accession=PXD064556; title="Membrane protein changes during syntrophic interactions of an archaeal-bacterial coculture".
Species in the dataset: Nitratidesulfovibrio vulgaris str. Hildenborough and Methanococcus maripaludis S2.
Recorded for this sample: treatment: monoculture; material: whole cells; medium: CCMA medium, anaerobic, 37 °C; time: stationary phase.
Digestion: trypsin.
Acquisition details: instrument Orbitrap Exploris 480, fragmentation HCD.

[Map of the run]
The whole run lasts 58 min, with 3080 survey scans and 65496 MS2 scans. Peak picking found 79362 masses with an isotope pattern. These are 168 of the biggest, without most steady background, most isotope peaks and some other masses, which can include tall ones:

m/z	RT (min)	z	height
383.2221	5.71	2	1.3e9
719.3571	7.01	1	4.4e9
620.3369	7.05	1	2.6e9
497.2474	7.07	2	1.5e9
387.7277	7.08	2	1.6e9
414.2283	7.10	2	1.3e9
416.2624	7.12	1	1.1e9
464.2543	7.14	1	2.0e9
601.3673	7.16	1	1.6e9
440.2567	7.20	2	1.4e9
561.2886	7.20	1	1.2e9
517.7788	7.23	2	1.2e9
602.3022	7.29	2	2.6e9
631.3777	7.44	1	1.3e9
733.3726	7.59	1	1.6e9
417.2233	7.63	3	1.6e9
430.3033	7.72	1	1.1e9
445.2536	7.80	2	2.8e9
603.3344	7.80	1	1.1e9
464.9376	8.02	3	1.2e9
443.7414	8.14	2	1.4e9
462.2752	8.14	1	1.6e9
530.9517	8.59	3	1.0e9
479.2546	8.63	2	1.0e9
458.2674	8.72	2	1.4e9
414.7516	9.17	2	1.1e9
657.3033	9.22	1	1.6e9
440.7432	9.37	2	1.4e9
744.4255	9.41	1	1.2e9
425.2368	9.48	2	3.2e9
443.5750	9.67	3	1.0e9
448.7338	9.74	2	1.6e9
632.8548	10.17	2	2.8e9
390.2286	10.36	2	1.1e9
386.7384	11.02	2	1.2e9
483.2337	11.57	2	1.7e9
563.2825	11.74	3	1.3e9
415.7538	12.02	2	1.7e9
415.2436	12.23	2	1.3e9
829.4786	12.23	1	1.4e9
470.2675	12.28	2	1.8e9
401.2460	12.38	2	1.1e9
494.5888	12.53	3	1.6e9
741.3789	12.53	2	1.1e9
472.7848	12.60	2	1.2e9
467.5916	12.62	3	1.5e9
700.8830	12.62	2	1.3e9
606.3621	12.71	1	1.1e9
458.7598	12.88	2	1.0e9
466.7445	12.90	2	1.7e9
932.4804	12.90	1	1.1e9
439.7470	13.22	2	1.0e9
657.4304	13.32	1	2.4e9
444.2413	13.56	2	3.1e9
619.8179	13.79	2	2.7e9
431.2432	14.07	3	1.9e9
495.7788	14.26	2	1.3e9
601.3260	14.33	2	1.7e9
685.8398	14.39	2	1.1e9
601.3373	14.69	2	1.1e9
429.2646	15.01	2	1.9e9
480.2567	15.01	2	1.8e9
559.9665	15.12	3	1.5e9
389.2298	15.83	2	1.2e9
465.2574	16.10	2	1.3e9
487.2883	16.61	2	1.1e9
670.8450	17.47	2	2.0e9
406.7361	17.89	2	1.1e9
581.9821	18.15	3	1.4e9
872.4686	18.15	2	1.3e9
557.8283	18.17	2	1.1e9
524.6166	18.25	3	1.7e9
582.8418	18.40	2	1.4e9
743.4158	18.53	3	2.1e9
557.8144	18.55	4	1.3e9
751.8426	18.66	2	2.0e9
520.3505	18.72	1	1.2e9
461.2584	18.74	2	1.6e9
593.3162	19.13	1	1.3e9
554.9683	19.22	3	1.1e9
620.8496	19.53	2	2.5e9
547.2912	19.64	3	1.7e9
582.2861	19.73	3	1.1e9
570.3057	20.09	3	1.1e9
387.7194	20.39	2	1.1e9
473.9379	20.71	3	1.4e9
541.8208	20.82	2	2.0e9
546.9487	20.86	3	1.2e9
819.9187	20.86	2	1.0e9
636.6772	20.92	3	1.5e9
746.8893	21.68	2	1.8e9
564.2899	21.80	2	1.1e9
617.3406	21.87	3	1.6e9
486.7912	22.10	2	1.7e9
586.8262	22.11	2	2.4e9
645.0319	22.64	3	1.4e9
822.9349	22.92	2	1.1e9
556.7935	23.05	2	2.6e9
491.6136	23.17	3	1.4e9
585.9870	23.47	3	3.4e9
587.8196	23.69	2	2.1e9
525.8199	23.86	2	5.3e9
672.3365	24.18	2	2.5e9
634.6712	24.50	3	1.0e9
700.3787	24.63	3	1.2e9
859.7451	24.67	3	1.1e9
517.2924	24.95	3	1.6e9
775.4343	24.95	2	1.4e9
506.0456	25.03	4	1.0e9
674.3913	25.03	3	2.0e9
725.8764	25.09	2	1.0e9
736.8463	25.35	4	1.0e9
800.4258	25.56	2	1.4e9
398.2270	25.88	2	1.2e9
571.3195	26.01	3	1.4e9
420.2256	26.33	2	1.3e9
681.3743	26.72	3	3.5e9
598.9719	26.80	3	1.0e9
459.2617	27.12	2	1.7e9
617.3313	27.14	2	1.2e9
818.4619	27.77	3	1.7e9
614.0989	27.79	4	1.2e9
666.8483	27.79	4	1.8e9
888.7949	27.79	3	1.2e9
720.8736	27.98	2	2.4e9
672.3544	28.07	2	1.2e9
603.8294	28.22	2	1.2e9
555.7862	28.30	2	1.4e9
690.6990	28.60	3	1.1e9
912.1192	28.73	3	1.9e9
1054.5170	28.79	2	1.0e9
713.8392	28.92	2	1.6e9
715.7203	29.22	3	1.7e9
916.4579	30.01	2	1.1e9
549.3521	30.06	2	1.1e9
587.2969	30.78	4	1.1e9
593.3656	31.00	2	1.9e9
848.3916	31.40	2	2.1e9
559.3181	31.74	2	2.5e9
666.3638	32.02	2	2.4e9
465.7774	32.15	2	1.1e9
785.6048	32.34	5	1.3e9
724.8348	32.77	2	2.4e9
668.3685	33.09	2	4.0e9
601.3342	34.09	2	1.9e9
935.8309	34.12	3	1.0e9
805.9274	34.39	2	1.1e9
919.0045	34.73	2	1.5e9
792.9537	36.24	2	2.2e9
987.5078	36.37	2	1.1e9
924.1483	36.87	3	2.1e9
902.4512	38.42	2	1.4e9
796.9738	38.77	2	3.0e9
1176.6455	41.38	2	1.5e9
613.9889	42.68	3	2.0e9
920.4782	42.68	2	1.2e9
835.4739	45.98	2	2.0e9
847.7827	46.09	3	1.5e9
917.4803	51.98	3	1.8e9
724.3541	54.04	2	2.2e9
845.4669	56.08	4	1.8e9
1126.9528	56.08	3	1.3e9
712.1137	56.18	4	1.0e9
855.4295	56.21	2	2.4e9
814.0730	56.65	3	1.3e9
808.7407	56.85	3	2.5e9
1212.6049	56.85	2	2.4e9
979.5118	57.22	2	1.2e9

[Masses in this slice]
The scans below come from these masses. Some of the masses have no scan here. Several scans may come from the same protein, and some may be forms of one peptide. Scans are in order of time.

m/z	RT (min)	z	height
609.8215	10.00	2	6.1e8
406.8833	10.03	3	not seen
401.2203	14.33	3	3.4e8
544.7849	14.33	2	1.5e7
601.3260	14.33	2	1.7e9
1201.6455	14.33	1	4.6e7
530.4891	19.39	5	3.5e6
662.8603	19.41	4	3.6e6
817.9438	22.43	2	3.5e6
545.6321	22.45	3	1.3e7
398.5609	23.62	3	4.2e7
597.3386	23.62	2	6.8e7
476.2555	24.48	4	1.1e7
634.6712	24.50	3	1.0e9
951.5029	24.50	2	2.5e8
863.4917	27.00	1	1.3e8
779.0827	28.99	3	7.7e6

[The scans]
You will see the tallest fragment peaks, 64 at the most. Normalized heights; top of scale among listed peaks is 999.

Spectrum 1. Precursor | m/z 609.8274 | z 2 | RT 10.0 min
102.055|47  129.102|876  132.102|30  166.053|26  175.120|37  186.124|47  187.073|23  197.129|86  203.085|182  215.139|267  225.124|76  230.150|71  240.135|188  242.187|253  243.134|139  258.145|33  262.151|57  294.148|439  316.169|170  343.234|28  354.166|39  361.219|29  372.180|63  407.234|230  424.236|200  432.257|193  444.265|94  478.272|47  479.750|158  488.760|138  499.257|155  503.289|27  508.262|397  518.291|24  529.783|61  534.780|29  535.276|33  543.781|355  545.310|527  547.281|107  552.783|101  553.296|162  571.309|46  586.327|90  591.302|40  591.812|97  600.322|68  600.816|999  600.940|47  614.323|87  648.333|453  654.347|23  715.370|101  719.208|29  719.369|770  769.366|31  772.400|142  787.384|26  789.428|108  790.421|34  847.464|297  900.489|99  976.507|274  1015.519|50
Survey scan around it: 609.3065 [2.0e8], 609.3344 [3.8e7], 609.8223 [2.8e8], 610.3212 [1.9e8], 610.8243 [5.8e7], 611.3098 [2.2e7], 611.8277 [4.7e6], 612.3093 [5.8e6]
Fragment matches: 175.120 y1 +R | 262.151 y2 +S | 361.219 y3 +V | 432.257 y4 +A | 547.281 y5 +D | 648.333 y6 +T | 719.369 y7 +A | 847.464 y8 +K | 424.236 y8(2+) | 976.507 y9 +E | 488.760 y9(2+) | 243.134 b2 +EL | 372.180 b3 +E | 571.309 b5 +KA | 787.384 b7 +TD | 479.750 y9-H2O(2+) | 225.124 b2-H2O | 354.166 b3-H2O | 553.296 b5-H2O | 654.347 b6-H2O | 102.055 a1 | 215.139 a2 | 600.816 prec-H2O(2+) | 187.073 internal DA | 230.150 internal EK-CO | 240.135 internal EK-H2O | 258.145 internal EK
Likeliest peptide: ELEKATDAVSR (prob. 90%)
From: F420-dependent methylenetetrahydromethanopterin dehydrogenase (mtd, Q6M099)

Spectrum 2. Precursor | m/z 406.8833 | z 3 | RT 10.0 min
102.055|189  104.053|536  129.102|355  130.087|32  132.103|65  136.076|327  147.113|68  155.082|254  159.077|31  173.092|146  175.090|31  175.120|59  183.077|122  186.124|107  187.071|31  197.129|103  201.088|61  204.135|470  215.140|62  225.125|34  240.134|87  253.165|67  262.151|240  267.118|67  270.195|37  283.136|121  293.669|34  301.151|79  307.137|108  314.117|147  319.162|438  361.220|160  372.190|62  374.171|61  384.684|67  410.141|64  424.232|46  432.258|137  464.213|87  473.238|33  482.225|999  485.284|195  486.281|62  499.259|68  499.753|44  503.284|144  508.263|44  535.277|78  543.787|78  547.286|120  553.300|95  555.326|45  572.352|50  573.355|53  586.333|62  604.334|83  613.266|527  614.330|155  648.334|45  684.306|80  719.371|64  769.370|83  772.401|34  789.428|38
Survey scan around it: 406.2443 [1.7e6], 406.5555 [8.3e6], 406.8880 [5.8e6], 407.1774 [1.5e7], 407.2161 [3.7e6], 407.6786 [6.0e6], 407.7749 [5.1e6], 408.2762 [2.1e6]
The same neutral mass as scan 1, at another charge and at about the same time. Shared peaks include scan 1's y1, y2, y3, y4, y5, y6, y7 and y8(2+).
Fragment matches: 175.120 y1 +R | 262.151 y2 +S | 361.220 y3 +V | 432.258 y4 +A | 547.286 y5 +D | 648.334 y6 +T | 719.371 y7 +A | 424.232 y8(2+) +K | 225.125 b2-H2O | 553.300 b5-H2O | 769.370 b7-H2O | 102.055 a1 | 215.140 a2
Likeliest peptide: ELEKATDAVSR (prob. 99%)
From: F420-dependent methylenetetrahydromethanopterin dehydrogenase (mtd, Q6M099)
Likely also present: IRTNETGKDAI, 3+, precursor 406.56. Ions: 132.103 y1 | 270.195 b2 | 485.284 b4 | 503.284 y5 | 604.334 y6 | 614.330 b5 | 772.401 b7

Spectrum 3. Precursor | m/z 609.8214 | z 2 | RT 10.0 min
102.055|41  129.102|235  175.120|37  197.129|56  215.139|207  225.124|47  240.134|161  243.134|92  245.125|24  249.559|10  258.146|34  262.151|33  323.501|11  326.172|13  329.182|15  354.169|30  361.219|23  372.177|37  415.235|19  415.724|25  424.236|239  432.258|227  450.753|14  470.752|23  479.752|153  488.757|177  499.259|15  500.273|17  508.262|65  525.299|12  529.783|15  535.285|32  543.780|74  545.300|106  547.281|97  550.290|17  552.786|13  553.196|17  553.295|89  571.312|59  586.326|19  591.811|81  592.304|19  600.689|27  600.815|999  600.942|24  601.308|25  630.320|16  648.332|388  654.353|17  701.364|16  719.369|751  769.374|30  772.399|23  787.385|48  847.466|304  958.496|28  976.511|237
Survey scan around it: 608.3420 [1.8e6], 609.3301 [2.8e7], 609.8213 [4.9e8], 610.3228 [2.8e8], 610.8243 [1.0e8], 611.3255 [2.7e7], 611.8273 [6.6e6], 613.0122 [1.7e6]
The same neutral mass as scan 2, at another charge and at about the same time. Recurring here: that scan's y1, y2, y3, y4, y5, y6, y7 and y8(2+).
Fragment matches: 175.120 y1 +R | 262.151 y2 +S | 361.219 y3 +V | 432.258 y4 +A | 547.281 y5 +D | 648.332 y6 +T | 719.369 y7 +A | 847.466 y8 +K | 424.236 y8(2+) | 976.511 y9 +E | 488.757 y9(2+) | 545.300 y10(2+) +L | 243.134 b2 +EL | 372.177 b3 +E | 500.273 b4 +K | 571.312 b5 +A | 787.385 b7 +TD | 245.125 y2-NH3 | 415.235 y4-NH3 | 630.320 y6-H2O | 701.364 y7-H2O | 415.724 y8-NH3(2+) | 958.496 y9-H2O | 479.752 y9-H2O(2+) | 225.124 b2-H2O | 354.169 b3-H2O | 553.295 b5-H2O | 654.353 b6-H2O | 769.374 b7-H2O | 102.055 a1 | 215.139 a2 | 600.815 prec-H2O(2+) | 601.308 prec-NH3(2+) | 240.134 internal EK-H2O | 258.146 internal EK | 329.182 internal EKA
Likeliest peptide: ELEKATDAVSR (prob. 99%)
From: F420-dependent methylenetetrahydromethanopterin dehydrogenase (mtd, Q6M099)

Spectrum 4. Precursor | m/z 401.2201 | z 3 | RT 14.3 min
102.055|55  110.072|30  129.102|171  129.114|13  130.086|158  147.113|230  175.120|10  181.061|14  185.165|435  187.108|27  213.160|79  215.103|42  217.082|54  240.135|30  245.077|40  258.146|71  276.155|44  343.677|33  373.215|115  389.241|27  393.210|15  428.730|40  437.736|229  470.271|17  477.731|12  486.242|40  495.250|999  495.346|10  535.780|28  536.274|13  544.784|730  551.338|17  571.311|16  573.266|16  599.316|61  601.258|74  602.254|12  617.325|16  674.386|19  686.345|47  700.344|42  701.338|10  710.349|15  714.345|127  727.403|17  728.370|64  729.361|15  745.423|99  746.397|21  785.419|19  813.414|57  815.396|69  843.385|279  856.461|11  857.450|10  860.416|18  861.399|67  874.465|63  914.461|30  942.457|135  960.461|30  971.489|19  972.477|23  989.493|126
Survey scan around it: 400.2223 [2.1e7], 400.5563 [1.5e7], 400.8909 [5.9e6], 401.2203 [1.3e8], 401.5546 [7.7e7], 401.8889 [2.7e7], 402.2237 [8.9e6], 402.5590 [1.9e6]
Fragment matches: 147.113 y1 +K | 276.155 y2 +E | 389.241 y3 +L | 674.386 y5 +RE | 745.423 y6 +A | 373.215 y6(2+) | 874.465 y7 +E | 437.736 y7(2+) | 989.493 y8 +D | 495.250 y8(2+) | 544.784 y9(2+) +V | 213.160 b2 +LV | 813.414 b7 | 129.102 y1-H2O | 130.086 y1-NH3 | 258.146 y2-H2O | 856.461 y7-H2O | 428.730 y7-H2O(2+) | 971.489 y8-H2O | 486.242 y8-H2O(2+) | 535.780 y9-H2O(2+) | 536.274 y9-NH3(2+) | 185.165 a2 | 785.419 a7 | 187.108 internal VD-CO | 215.103 internal VD | 217.082 internal DE-CO | 245.077 internal DE | 470.271 internal AREL | 102.055 immonium E | 129.114 immonium R
Likeliest peptide: LVDEARELEK (prob. 99%)
From: F420-dependent methylenetetrahydromethanopterin dehydrogenase (mtd, Q6M099)

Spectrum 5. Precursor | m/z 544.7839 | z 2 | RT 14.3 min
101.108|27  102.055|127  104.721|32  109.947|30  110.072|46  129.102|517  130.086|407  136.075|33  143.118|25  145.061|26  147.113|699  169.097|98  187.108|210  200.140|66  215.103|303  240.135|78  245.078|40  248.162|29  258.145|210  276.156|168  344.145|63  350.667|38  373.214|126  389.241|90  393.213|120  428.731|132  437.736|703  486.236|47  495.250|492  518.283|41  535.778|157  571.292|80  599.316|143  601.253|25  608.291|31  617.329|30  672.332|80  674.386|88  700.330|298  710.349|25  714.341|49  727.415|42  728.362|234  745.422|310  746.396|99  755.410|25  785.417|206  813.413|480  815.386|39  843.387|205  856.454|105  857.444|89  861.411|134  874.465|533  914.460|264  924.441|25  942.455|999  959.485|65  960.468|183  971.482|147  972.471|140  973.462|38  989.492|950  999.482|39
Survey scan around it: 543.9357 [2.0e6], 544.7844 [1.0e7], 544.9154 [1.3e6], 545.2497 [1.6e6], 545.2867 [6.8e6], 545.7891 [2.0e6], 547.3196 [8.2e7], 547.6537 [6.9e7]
Compared with scan 4, the neutral mass is about 113.09 Da lighter. The two peak together, so the shorter may have broken off the longer in the ion source. Recurring here: that scan's y3, y5, y6, y6(2+), y7, y7(2+), y8 and y8(2+). Moved by the same mass: that scan's b7 to 700.330 (b6 here).
Fragment matches: 147.113 y1 +K | 276.156 y2 +E | 389.241 y3 +L | 518.283 y4 +E | 674.386 y5 +R | 745.422 y6 +A | 373.214 y6(2+) | 874.465 y7 +E | 437.736 y7(2+) | 989.492 y8 +D | 495.250 y8(2+) | 215.103 b2 +VD | 344.145 b3 +E | 700.330 b6 +ARE | 350.667 b6(2+) | 813.413 b7 +L | 942.455 b8 +E | 129.102 y1-H2O | 130.086 y1-NH3 | 258.145 y2-H2O | 727.415 y6-H2O | 856.454 y7-H2O | 857.444 y7-NH3 | 428.731 y7-H2O(2+) | 971.482 y8-H2O | 972.471 y8-NH3 | 924.441 b8-H2O | 187.108 a2 | 672.332 a6 | 785.417 a7 | 914.460 a8 | 535.778 prec-H2O(2+) | 245.078 internal DE | 101.108 immonium K | 102.055 immonium E
Likeliest peptide: VDEARELEK (prob. 99%)
From: F420-dependent methylenetetrahydromethanopterin dehydrogenase (mtd, Q6M099)

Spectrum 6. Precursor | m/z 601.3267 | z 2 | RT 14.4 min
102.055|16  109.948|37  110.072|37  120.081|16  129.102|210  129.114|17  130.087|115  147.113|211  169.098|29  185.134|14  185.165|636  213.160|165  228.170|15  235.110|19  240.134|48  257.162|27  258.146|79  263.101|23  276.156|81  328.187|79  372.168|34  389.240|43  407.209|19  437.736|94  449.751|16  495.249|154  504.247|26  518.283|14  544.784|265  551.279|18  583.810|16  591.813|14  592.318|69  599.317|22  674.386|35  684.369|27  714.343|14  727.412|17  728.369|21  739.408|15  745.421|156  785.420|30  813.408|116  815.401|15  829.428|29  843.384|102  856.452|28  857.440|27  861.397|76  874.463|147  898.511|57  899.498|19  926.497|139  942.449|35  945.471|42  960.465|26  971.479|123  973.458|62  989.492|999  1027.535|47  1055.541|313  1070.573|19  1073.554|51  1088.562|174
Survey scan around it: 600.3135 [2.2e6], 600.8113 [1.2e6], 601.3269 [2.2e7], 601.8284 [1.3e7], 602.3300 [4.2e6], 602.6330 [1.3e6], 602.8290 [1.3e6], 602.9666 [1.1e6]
The same neutral mass as scan 4, in a different charge state and at about the same time. Recurring here: that scan's y3, y5, y6, y7, y7(2+), y8, y8(2+) and y9(2+).
Fragment matches: 147.113 y1 +K | 276.156 y2 +E | 389.240 y3 +L | 518.283 y4 +E | 674.386 y5 +R | 745.421 y6 +A | 874.463 y7 +E | 437.736 y7(2+) | 989.492 y8 +D | 495.249 y8(2+) | 1088.562 y9 +V | 544.784 y9(2+) | 213.160 b2 +LV | 328.187 b3 +D | 684.369 b6 +EAR | 813.408 b7 +E | 407.209 b7(2+) | 926.497 b8 +L | 1055.541 b9 +E | 129.102 y1-H2O | 130.087 y1-NH3 | 258.146 y2-H2O | 727.412 y6-H2O | 856.452 y7-H2O | 857.440 y7-NH3 | 971.479 y8-H2O | 185.165 a2 | 785.420 a7 | 592.318 prec-H2O(2+) | 102.055 immonium E | 129.114 immonium R
Likeliest peptide: LVDEARELEK (prob. 99%)
From: F420-dependent methylenetetrahydromethanopterin dehydrogenase (mtd, Q6M099)

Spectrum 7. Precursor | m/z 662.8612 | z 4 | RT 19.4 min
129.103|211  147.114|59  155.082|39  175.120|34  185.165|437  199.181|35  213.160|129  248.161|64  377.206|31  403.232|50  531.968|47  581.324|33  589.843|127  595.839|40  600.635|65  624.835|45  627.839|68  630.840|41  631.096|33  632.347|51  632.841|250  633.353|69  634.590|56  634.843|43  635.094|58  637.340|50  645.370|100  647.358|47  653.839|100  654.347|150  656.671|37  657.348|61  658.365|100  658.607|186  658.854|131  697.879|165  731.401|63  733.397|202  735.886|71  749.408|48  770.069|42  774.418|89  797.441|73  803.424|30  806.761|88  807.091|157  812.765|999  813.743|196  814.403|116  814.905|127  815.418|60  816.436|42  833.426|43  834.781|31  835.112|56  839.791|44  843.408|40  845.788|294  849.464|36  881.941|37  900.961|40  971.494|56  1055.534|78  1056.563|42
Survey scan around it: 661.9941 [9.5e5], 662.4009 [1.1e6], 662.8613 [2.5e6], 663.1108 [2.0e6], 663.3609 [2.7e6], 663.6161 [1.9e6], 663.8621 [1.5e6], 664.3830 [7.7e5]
Compared with scan 6, this peptide measures about 1446.78 Da heavier. Shared peaks include that scan's b2, b9 and y1.
Fragment matches: 147.114 y1 +K | 403.232 y5 | 637.340 y7 +PH | 589.843 y12(2+) | 647.358 y13(2+) +D | 697.879 y14(2+) +T | 733.397 y15(2+) +A | 797.441 y16(2+) +K | 531.968 y16(3+) | 731.401 y21(3+) | 774.418 y22(3+) +E | 812.765 y23(3+) +D | 845.788 y24(3+) +V | 634.590 y24(4+) | 213.160 b2 +LV | 1055.534 b9 | 627.839 b11(2+) +KA | 735.886 b13(2+) +TD | 749.408 b20(3+) | 834.781 b24(3+) | 129.103 y1-H2O | 581.324 y12-NH3(2+) | 185.165 a2 | 658.365 prec-H2O(4+) | 658.607 prec-NH3(4+) | 634.843 y24(4+) 13C | 635.094 y24(4+) 13C2 | 658.854 prec-NH3(4+) 13C | 835.112 b24(3+) 13C
Likeliest peptide: LVDEARELEKATDAVSRKPHAGAGK (prob. 99%)
From: F420-dependent methylenetetrahydromethanopterin dehydrogenase (mtd, Q6M099)

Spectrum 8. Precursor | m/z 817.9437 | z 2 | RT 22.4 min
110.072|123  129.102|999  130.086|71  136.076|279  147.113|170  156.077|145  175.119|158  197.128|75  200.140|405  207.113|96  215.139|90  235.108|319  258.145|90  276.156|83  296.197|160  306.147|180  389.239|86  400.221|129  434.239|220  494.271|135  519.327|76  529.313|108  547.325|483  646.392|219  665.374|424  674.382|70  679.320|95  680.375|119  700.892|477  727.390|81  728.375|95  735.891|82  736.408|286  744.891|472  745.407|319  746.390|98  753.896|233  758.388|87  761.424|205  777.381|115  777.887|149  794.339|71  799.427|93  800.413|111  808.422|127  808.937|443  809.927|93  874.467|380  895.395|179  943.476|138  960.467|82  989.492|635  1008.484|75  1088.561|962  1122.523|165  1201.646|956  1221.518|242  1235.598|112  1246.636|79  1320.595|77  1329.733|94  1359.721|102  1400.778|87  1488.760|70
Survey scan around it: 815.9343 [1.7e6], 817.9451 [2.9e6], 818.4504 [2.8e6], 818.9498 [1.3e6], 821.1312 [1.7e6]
Compared with scan 6, the neutral mass is about 433.23 Da heavier. Shared peaks include scan 6's y1, y2, y3, y5, y7, y8 and y9. Moved by the same mass: that scan's b2 to 646.392 (b6 here), b3 to 761.424 (b7 here), b7 to 1246.636 (b11 here), b8 to 1359.721 (b12 here), b9 to 1488.760 (b13 here).
Fragment matches: 147.113 y1 +K | 276.156 y2 +E | 389.239 y3 +L | 674.382 y5 +RE | 874.467 y7 +EA | 989.492 y8 +D | 1088.561 y9 +V | 1201.646 y10 +L | 1329.733 y11 +K | 665.374 y11(2+) | 1400.778 y12 +A | 700.892 y12(2+) | 736.408 y13(2+) +A | 235.108 b2 +YA | 306.147 b3 +A | 434.239 b4 +K | 547.325 b5 +L | 646.392 b6 +V | 761.424 b7 +D | 1246.636 b11 | 1359.721 b12 +L | 680.375 b12(2+) | 1488.760 b13 +E | 744.891 b13(2+) | 129.102 y1-H2O | 130.086 y1-NH3 | 258.145 y2-H2O | 529.313 b5-H2O | 943.476 b9-H2O | 735.891 b13-H2O(2+) | 207.113 a2 | 519.327 a5 | 808.937 prec-H2O(2+) | 200.140 internal AK | 136.076 immonium Y
Likeliest peptide: YAAKLVDEARELEK (prob. 99%)
From: F420-dependent methylenetetrahydromethanopterin dehydrogenase (mtd, Q6M099)

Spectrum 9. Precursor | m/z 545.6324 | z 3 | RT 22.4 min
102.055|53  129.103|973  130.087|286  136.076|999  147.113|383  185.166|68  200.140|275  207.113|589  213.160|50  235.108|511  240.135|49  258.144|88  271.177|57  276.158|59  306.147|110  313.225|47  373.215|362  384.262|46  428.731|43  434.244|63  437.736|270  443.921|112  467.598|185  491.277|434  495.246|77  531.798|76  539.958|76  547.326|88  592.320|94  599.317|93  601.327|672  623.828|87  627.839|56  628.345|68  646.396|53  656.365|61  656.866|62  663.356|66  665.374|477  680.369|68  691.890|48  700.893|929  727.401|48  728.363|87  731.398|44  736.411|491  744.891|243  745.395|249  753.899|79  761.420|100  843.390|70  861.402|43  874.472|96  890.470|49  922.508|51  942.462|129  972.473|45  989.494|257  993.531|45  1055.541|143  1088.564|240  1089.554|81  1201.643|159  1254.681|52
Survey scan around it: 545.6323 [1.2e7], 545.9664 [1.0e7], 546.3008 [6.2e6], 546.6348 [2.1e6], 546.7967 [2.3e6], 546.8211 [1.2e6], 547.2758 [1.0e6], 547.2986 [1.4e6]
The same neutral mass as scan 8, at another charge and at about the same time. Recurring here: that scan's y2, y7, y8, y9, y10, y11(2+), y12(2+) and y13(2+).
Fragment matches: 147.113 y1 +K | 276.158 y2 +E | 373.215 y6(2+) | 874.472 y7 +E | 437.736 y7(2+) | 989.494 y8 +D | 495.246 y8(2+) | 1088.564 y9 +V | 1201.643 y10 +L | 601.327 y10(2+) | 665.374 y11(2+) +K | 443.921 y11(3+) | 700.893 y12(2+) +A | 467.598 y12(3+) | 736.411 y13(2+) +A | 491.277 y13(3+) | 235.108 b2 +YA | 306.147 b3 +A | 434.244 b4 +K | 547.326 b5 +L | 646.396 b6 +V | 761.420 b7 +D | 890.470 b8 +E | 623.828 b11(2+) +ARE | 680.369 b12(2+) +L | 744.891 b13(2+) +E | 129.103 y1-H2O | 130.087 y1-NH3 | 258.144 y2-H2O | 428.731 y7-H2O(2+) | 972.473 y8-NH3 | 592.320 y10-H2O(2+) | 656.866 y11-NH3(2+) | 691.890 y12-H2O(2+) | 207.113 a2 | 539.958 prec-NH3(3+) | 185.166 internal LV-CO | 200.140 internal AK | 213.160 internal LV | 271.177 internal AAK | 313.225 internal AKL | 384.262 internal AAKL | 102.055 immonium E | 136.076 immonium Y | 745.395 b13(2+) 13C
Likeliest peptide: YAAKLVDEARELEK (prob. 99%)
From: F420-dependent methylenetetrahydromethanopterin dehydrogenase (mtd, Q6M099)

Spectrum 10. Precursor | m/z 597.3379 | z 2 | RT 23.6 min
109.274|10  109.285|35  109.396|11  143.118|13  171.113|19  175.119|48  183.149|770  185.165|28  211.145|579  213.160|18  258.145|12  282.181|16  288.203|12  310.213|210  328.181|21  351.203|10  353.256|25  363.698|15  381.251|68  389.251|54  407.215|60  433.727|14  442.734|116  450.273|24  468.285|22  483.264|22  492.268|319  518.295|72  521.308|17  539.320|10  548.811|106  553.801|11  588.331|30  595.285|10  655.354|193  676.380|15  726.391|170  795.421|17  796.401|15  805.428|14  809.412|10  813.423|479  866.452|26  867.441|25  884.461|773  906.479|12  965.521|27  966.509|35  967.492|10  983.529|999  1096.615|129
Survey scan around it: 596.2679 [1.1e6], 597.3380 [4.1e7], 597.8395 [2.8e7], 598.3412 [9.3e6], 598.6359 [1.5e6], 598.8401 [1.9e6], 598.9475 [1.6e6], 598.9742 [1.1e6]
Fragment matches: 175.119 y1 +R | 288.203 y2 +I | 389.251 y3 +T | 518.295 y4 +E | 655.354 y5 +H | 328.181 y5(2+) | 726.391 y6 +A | 363.698 y6(2+) | 813.423 y7 +S | 407.215 y7(2+) | 884.461 y8 +A | 442.734 y8(2+) | 983.529 y9 +V | 492.268 y9(2+) | 1096.615 y10 +I | 548.811 y10(2+) | 211.145 b2 +PI | 310.213 b3 +V | 381.251 b4 +A | 468.285 b5 +S | 539.320 b6 +A | 676.380 b7 +H | 805.428 b8 +E | 796.401 y7-NH3 | 866.452 y8-H2O | 867.441 y8-NH3 | 433.727 y8-H2O(2+) | 965.521 y9-H2O | 966.509 y9-NH3 | 483.264 y9-H2O(2+) | 450.273 b5-H2O | 521.308 b6-H2O | 183.149 a2 | 353.256 a4 | 588.331 prec-H2O(2+) | 143.118 internal VA-CO | 171.113 internal VA | 185.165 internal IV-CO | 213.160 internal IV | 258.145 internal VAS
Likeliest peptide: PIVASAHETIR (prob. 99%)
From: F420-dependent methylenetetrahydromethanopterin dehydrogenase (mtd, Q6M099)

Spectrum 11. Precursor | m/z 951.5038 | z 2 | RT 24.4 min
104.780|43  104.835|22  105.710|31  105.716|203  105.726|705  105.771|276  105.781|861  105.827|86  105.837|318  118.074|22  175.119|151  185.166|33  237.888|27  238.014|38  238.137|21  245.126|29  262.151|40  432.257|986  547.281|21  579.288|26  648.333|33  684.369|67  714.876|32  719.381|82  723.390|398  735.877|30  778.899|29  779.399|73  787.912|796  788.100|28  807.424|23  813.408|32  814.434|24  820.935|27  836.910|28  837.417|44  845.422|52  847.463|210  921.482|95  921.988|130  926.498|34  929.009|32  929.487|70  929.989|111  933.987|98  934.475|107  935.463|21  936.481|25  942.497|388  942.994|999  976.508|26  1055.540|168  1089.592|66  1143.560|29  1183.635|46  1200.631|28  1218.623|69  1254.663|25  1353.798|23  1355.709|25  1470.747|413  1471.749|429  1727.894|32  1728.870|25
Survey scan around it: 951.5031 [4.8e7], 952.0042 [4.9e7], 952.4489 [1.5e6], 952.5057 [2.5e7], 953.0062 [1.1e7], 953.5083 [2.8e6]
Against scan 1, this peptide measures about 683.35 Da heavier. Shared peaks include that scan's y1, y2, y4, y5, y6, y8 and y9. Moved by the same mass: that scan's b2 to 926.498 (b8 here), b3 to 1055.540 (b9 here), b5 to 1254.663 (b11 here), b7 to 1470.747 (b13 here).
Fragment matches: 175.119 y1 +R | 262.151 y2 +S | 432.257 y4 +AV | 547.281 y5 +D | 648.333 y6 +T | 847.463 y8 +KA | 976.508 y9 +E | 1089.592 y10 +L | 1218.623 y11 +E | 723.390 y13(2+) +AR | 787.912 y14(2+) +E | 845.422 y15(2+) +D | 684.369 b6 | 813.408 b7 +E | 926.498 b8 +L | 1055.540 b9 +E | 1183.635 b10 +K | 1254.663 b11 +A | 1355.709 b12 +T | 1470.747 b13 +D | 735.877 b13(2+) | 820.935 b15(2+) +AV | 1727.894 b16 +S | 245.126 y2-NH3 | 1200.631 y11-H2O | 714.876 y13-NH3(2+) | 778.899 y14-H2O(2+) | 779.399 y14-NH3(2+) | 836.910 y15-NH3(2+) | 185.166 a2 | 942.497 prec-H2O(2+) | 942.994 prec-NH3(2+) | 837.417 y15-NH3(2+) 13C | 1471.749 b13 13C
Likeliest peptide: LVDEARELEKATDAVSR (prob. 99%)
From: F420-dependent methylenetetrahydromethanopterin dehydrogenase (mtd, Q6M099)

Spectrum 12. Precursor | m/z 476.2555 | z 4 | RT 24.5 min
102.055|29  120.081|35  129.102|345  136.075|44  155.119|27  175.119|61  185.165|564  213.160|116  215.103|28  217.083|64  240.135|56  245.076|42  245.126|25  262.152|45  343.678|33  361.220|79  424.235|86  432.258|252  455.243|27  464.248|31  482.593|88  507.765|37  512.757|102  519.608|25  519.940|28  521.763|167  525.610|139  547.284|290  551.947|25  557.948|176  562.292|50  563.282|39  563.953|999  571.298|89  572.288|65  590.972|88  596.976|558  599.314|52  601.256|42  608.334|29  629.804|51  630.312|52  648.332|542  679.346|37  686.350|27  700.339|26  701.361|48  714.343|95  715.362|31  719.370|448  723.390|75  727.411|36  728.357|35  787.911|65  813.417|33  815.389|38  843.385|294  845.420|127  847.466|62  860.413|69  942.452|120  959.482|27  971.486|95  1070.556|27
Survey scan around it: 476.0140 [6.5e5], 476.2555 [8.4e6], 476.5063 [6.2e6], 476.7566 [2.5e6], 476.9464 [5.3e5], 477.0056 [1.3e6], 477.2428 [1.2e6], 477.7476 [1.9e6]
Same neutral mass as scan 11, in a different charge state and at about the same time. The peaks in common include scan 11's y2, y4, y5, y6, y8, y13(2+), y14(2+) and y15(2+).
Fragment matches: 175.119 y1 +R | 262.152 y2 +S | 361.220 y3 +V | 432.258 y4 +A | 547.284 y5 +D | 648.332 y6 +T | 719.370 y7 +A | 847.466 y8 +K | 424.235 y8(2+) | 723.390 y13(2+) | 482.593 y13(3+) | 787.911 y14(2+) +E | 525.610 y14(3+) | 845.420 y15(2+) +D | 563.953 y15(3+) | 596.976 y16(3+) +V | 213.160 b2 +LV | 813.417 b7 | 245.126 y2-NH3 | 701.361 y7-H2O | 959.482 y9-NH3 | 455.243 b8-NH3(2+) | 185.165 a2 | 215.103 internal VD | 217.083 internal TD | 245.076 internal DE | 102.055 immonium E
Likeliest peptide: LVDEARELEKATDAVSR (prob. 99%)
From: F420-dependent methylenetetrahydromethanopterin dehydrogenase (mtd, Q6M099)

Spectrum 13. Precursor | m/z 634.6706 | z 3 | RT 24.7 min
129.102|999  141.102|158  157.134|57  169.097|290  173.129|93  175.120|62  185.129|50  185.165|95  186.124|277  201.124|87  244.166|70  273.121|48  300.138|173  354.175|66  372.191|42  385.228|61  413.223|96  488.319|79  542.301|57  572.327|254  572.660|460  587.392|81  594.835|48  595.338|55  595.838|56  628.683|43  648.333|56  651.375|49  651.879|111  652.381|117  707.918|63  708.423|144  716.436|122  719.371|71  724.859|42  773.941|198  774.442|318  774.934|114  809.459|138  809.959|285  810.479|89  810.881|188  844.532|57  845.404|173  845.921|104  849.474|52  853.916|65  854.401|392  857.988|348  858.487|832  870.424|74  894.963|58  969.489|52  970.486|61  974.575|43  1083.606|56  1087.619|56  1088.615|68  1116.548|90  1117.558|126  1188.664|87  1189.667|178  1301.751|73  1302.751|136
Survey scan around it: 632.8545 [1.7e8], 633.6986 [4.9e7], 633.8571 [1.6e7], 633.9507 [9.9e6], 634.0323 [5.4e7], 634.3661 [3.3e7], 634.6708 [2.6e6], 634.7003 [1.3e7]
Same neutral mass as scan 12, at another charge and at about the same time. The peaks in common include that scan's y1, y6 and y7.
Fragment matches: 175.120 y1 +R | 648.333 y6 | 719.371 y7 +A | 894.963 y16(2+) | 185.165 a2
Likeliest peptide: LVDEARELEKATDAVSR (prob. 90%)
From: F420-dependent methylenetetrahydromethanopterin dehydrogenase (mtd, Q6M099)
Likely also present: GKPAMILTNEKEVSLIR, 3+, precursor 633.70. Ions: 186.124 b2 | 488.319 y4 | 587.392 y5 | 1188.664 y10 | 1301.751 y11

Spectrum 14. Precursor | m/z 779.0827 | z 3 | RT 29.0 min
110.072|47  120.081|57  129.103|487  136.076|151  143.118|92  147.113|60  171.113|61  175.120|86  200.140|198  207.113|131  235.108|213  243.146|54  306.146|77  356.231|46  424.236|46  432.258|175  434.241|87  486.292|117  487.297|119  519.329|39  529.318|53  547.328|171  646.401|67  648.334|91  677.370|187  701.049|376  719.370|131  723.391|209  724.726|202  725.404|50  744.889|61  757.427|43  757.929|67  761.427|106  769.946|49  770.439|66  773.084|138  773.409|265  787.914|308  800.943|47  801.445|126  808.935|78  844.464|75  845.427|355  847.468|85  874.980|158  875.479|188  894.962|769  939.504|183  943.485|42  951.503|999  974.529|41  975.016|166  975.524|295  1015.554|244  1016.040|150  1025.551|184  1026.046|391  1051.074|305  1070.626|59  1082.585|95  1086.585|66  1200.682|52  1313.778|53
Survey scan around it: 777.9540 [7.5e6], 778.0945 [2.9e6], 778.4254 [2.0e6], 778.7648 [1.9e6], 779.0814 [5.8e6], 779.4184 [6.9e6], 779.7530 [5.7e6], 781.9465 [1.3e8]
Relative to scan 11, the neutral mass is about 433.23 Da heavier. Shared peaks include scan 11's y1, y4, y6, y8, y13(2+), y14(2+) and y15(2+).
Fragment matches: 175.120 y1 +R | 432.258 y4 +AVS | 648.334 y6 +TD | 719.370 y7 +A | 847.468 y8 +K | 424.236 y8(2+) | 723.391 y13(2+) | 787.914 y14(2+) +E | 845.427 y15(2+) +D | 951.503 y17(2+) +LV | 1015.554 y18(2+) +K | 677.370 y18(3+) | 1051.074 y19(2+) +A | 701.049 y19(3+) | 1086.585 y20(2+) +A | 724.726 y20(3+) | 235.108 b2 +YA | 306.146 b3 +A | 434.241 b4 +K | 547.328 b5 +L | 646.401 b6 +V | 761.427 b7 +D | 744.889 b13(2+) | 808.935 b14(2+) +K | 844.464 b15(2+) +A | 529.318 b5-H2O | 943.485 b9-H2O | 207.113 a2 | 519.329 a5 | 773.084 prec-H2O(3+) | 773.409 prec-NH3(3+) | 143.118 internal AV-CO | 171.113 internal AV | 200.140 internal AK | 136.076 immonium Y
Likeliest peptide: YAAKLVDEARELEKATDAVSR (prob. 99%)
From: F420-dependent methylenetetrahydromethanopterin dehydrogenase (mtd, Q6M099)

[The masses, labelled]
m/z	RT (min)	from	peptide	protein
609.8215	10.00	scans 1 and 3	ELEKATDAVSR	mtd
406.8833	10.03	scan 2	ELEKATDAVSR	mtd
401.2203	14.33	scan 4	LVDEARELEK	mtd
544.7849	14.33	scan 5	VDEARELEK	mtd
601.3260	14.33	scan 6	LVDEARELEK	mtd
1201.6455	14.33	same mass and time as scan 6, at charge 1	LVDEARELEK	mtd
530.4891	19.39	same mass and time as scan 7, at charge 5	LVDEARELEKATDAVSRKPHAGAGK	mtd
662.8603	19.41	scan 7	LVDEARELEKATDAVSRKPHAGAGK	mtd
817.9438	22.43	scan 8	YAAKLVDEARELEK	mtd
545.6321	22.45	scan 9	YAAKLVDEARELEK	mtd
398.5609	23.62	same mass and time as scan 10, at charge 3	PIVASAHETIR	mtd
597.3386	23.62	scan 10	PIVASAHETIR	mtd
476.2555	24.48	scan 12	LVDEARELEKATDAVSR	mtd
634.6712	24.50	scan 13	LVDEARELEKATDAVSR	mtd
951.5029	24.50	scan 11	LVDEARELEKATDAVSR	mtd
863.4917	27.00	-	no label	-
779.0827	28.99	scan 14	YAAKLVDEARELEKATDAVSR	mtd

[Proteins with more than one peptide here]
- Scans 1, 2, 3, 4, 5, 6, 7, 8, 9, 10, 11, 12, 13 and 14: 8 peptides of F420-dependent methylenetetrahydromethanopterin dehydrogenase (mtd, Q6M099). These scans cover residues 226-265 of its 277 residues.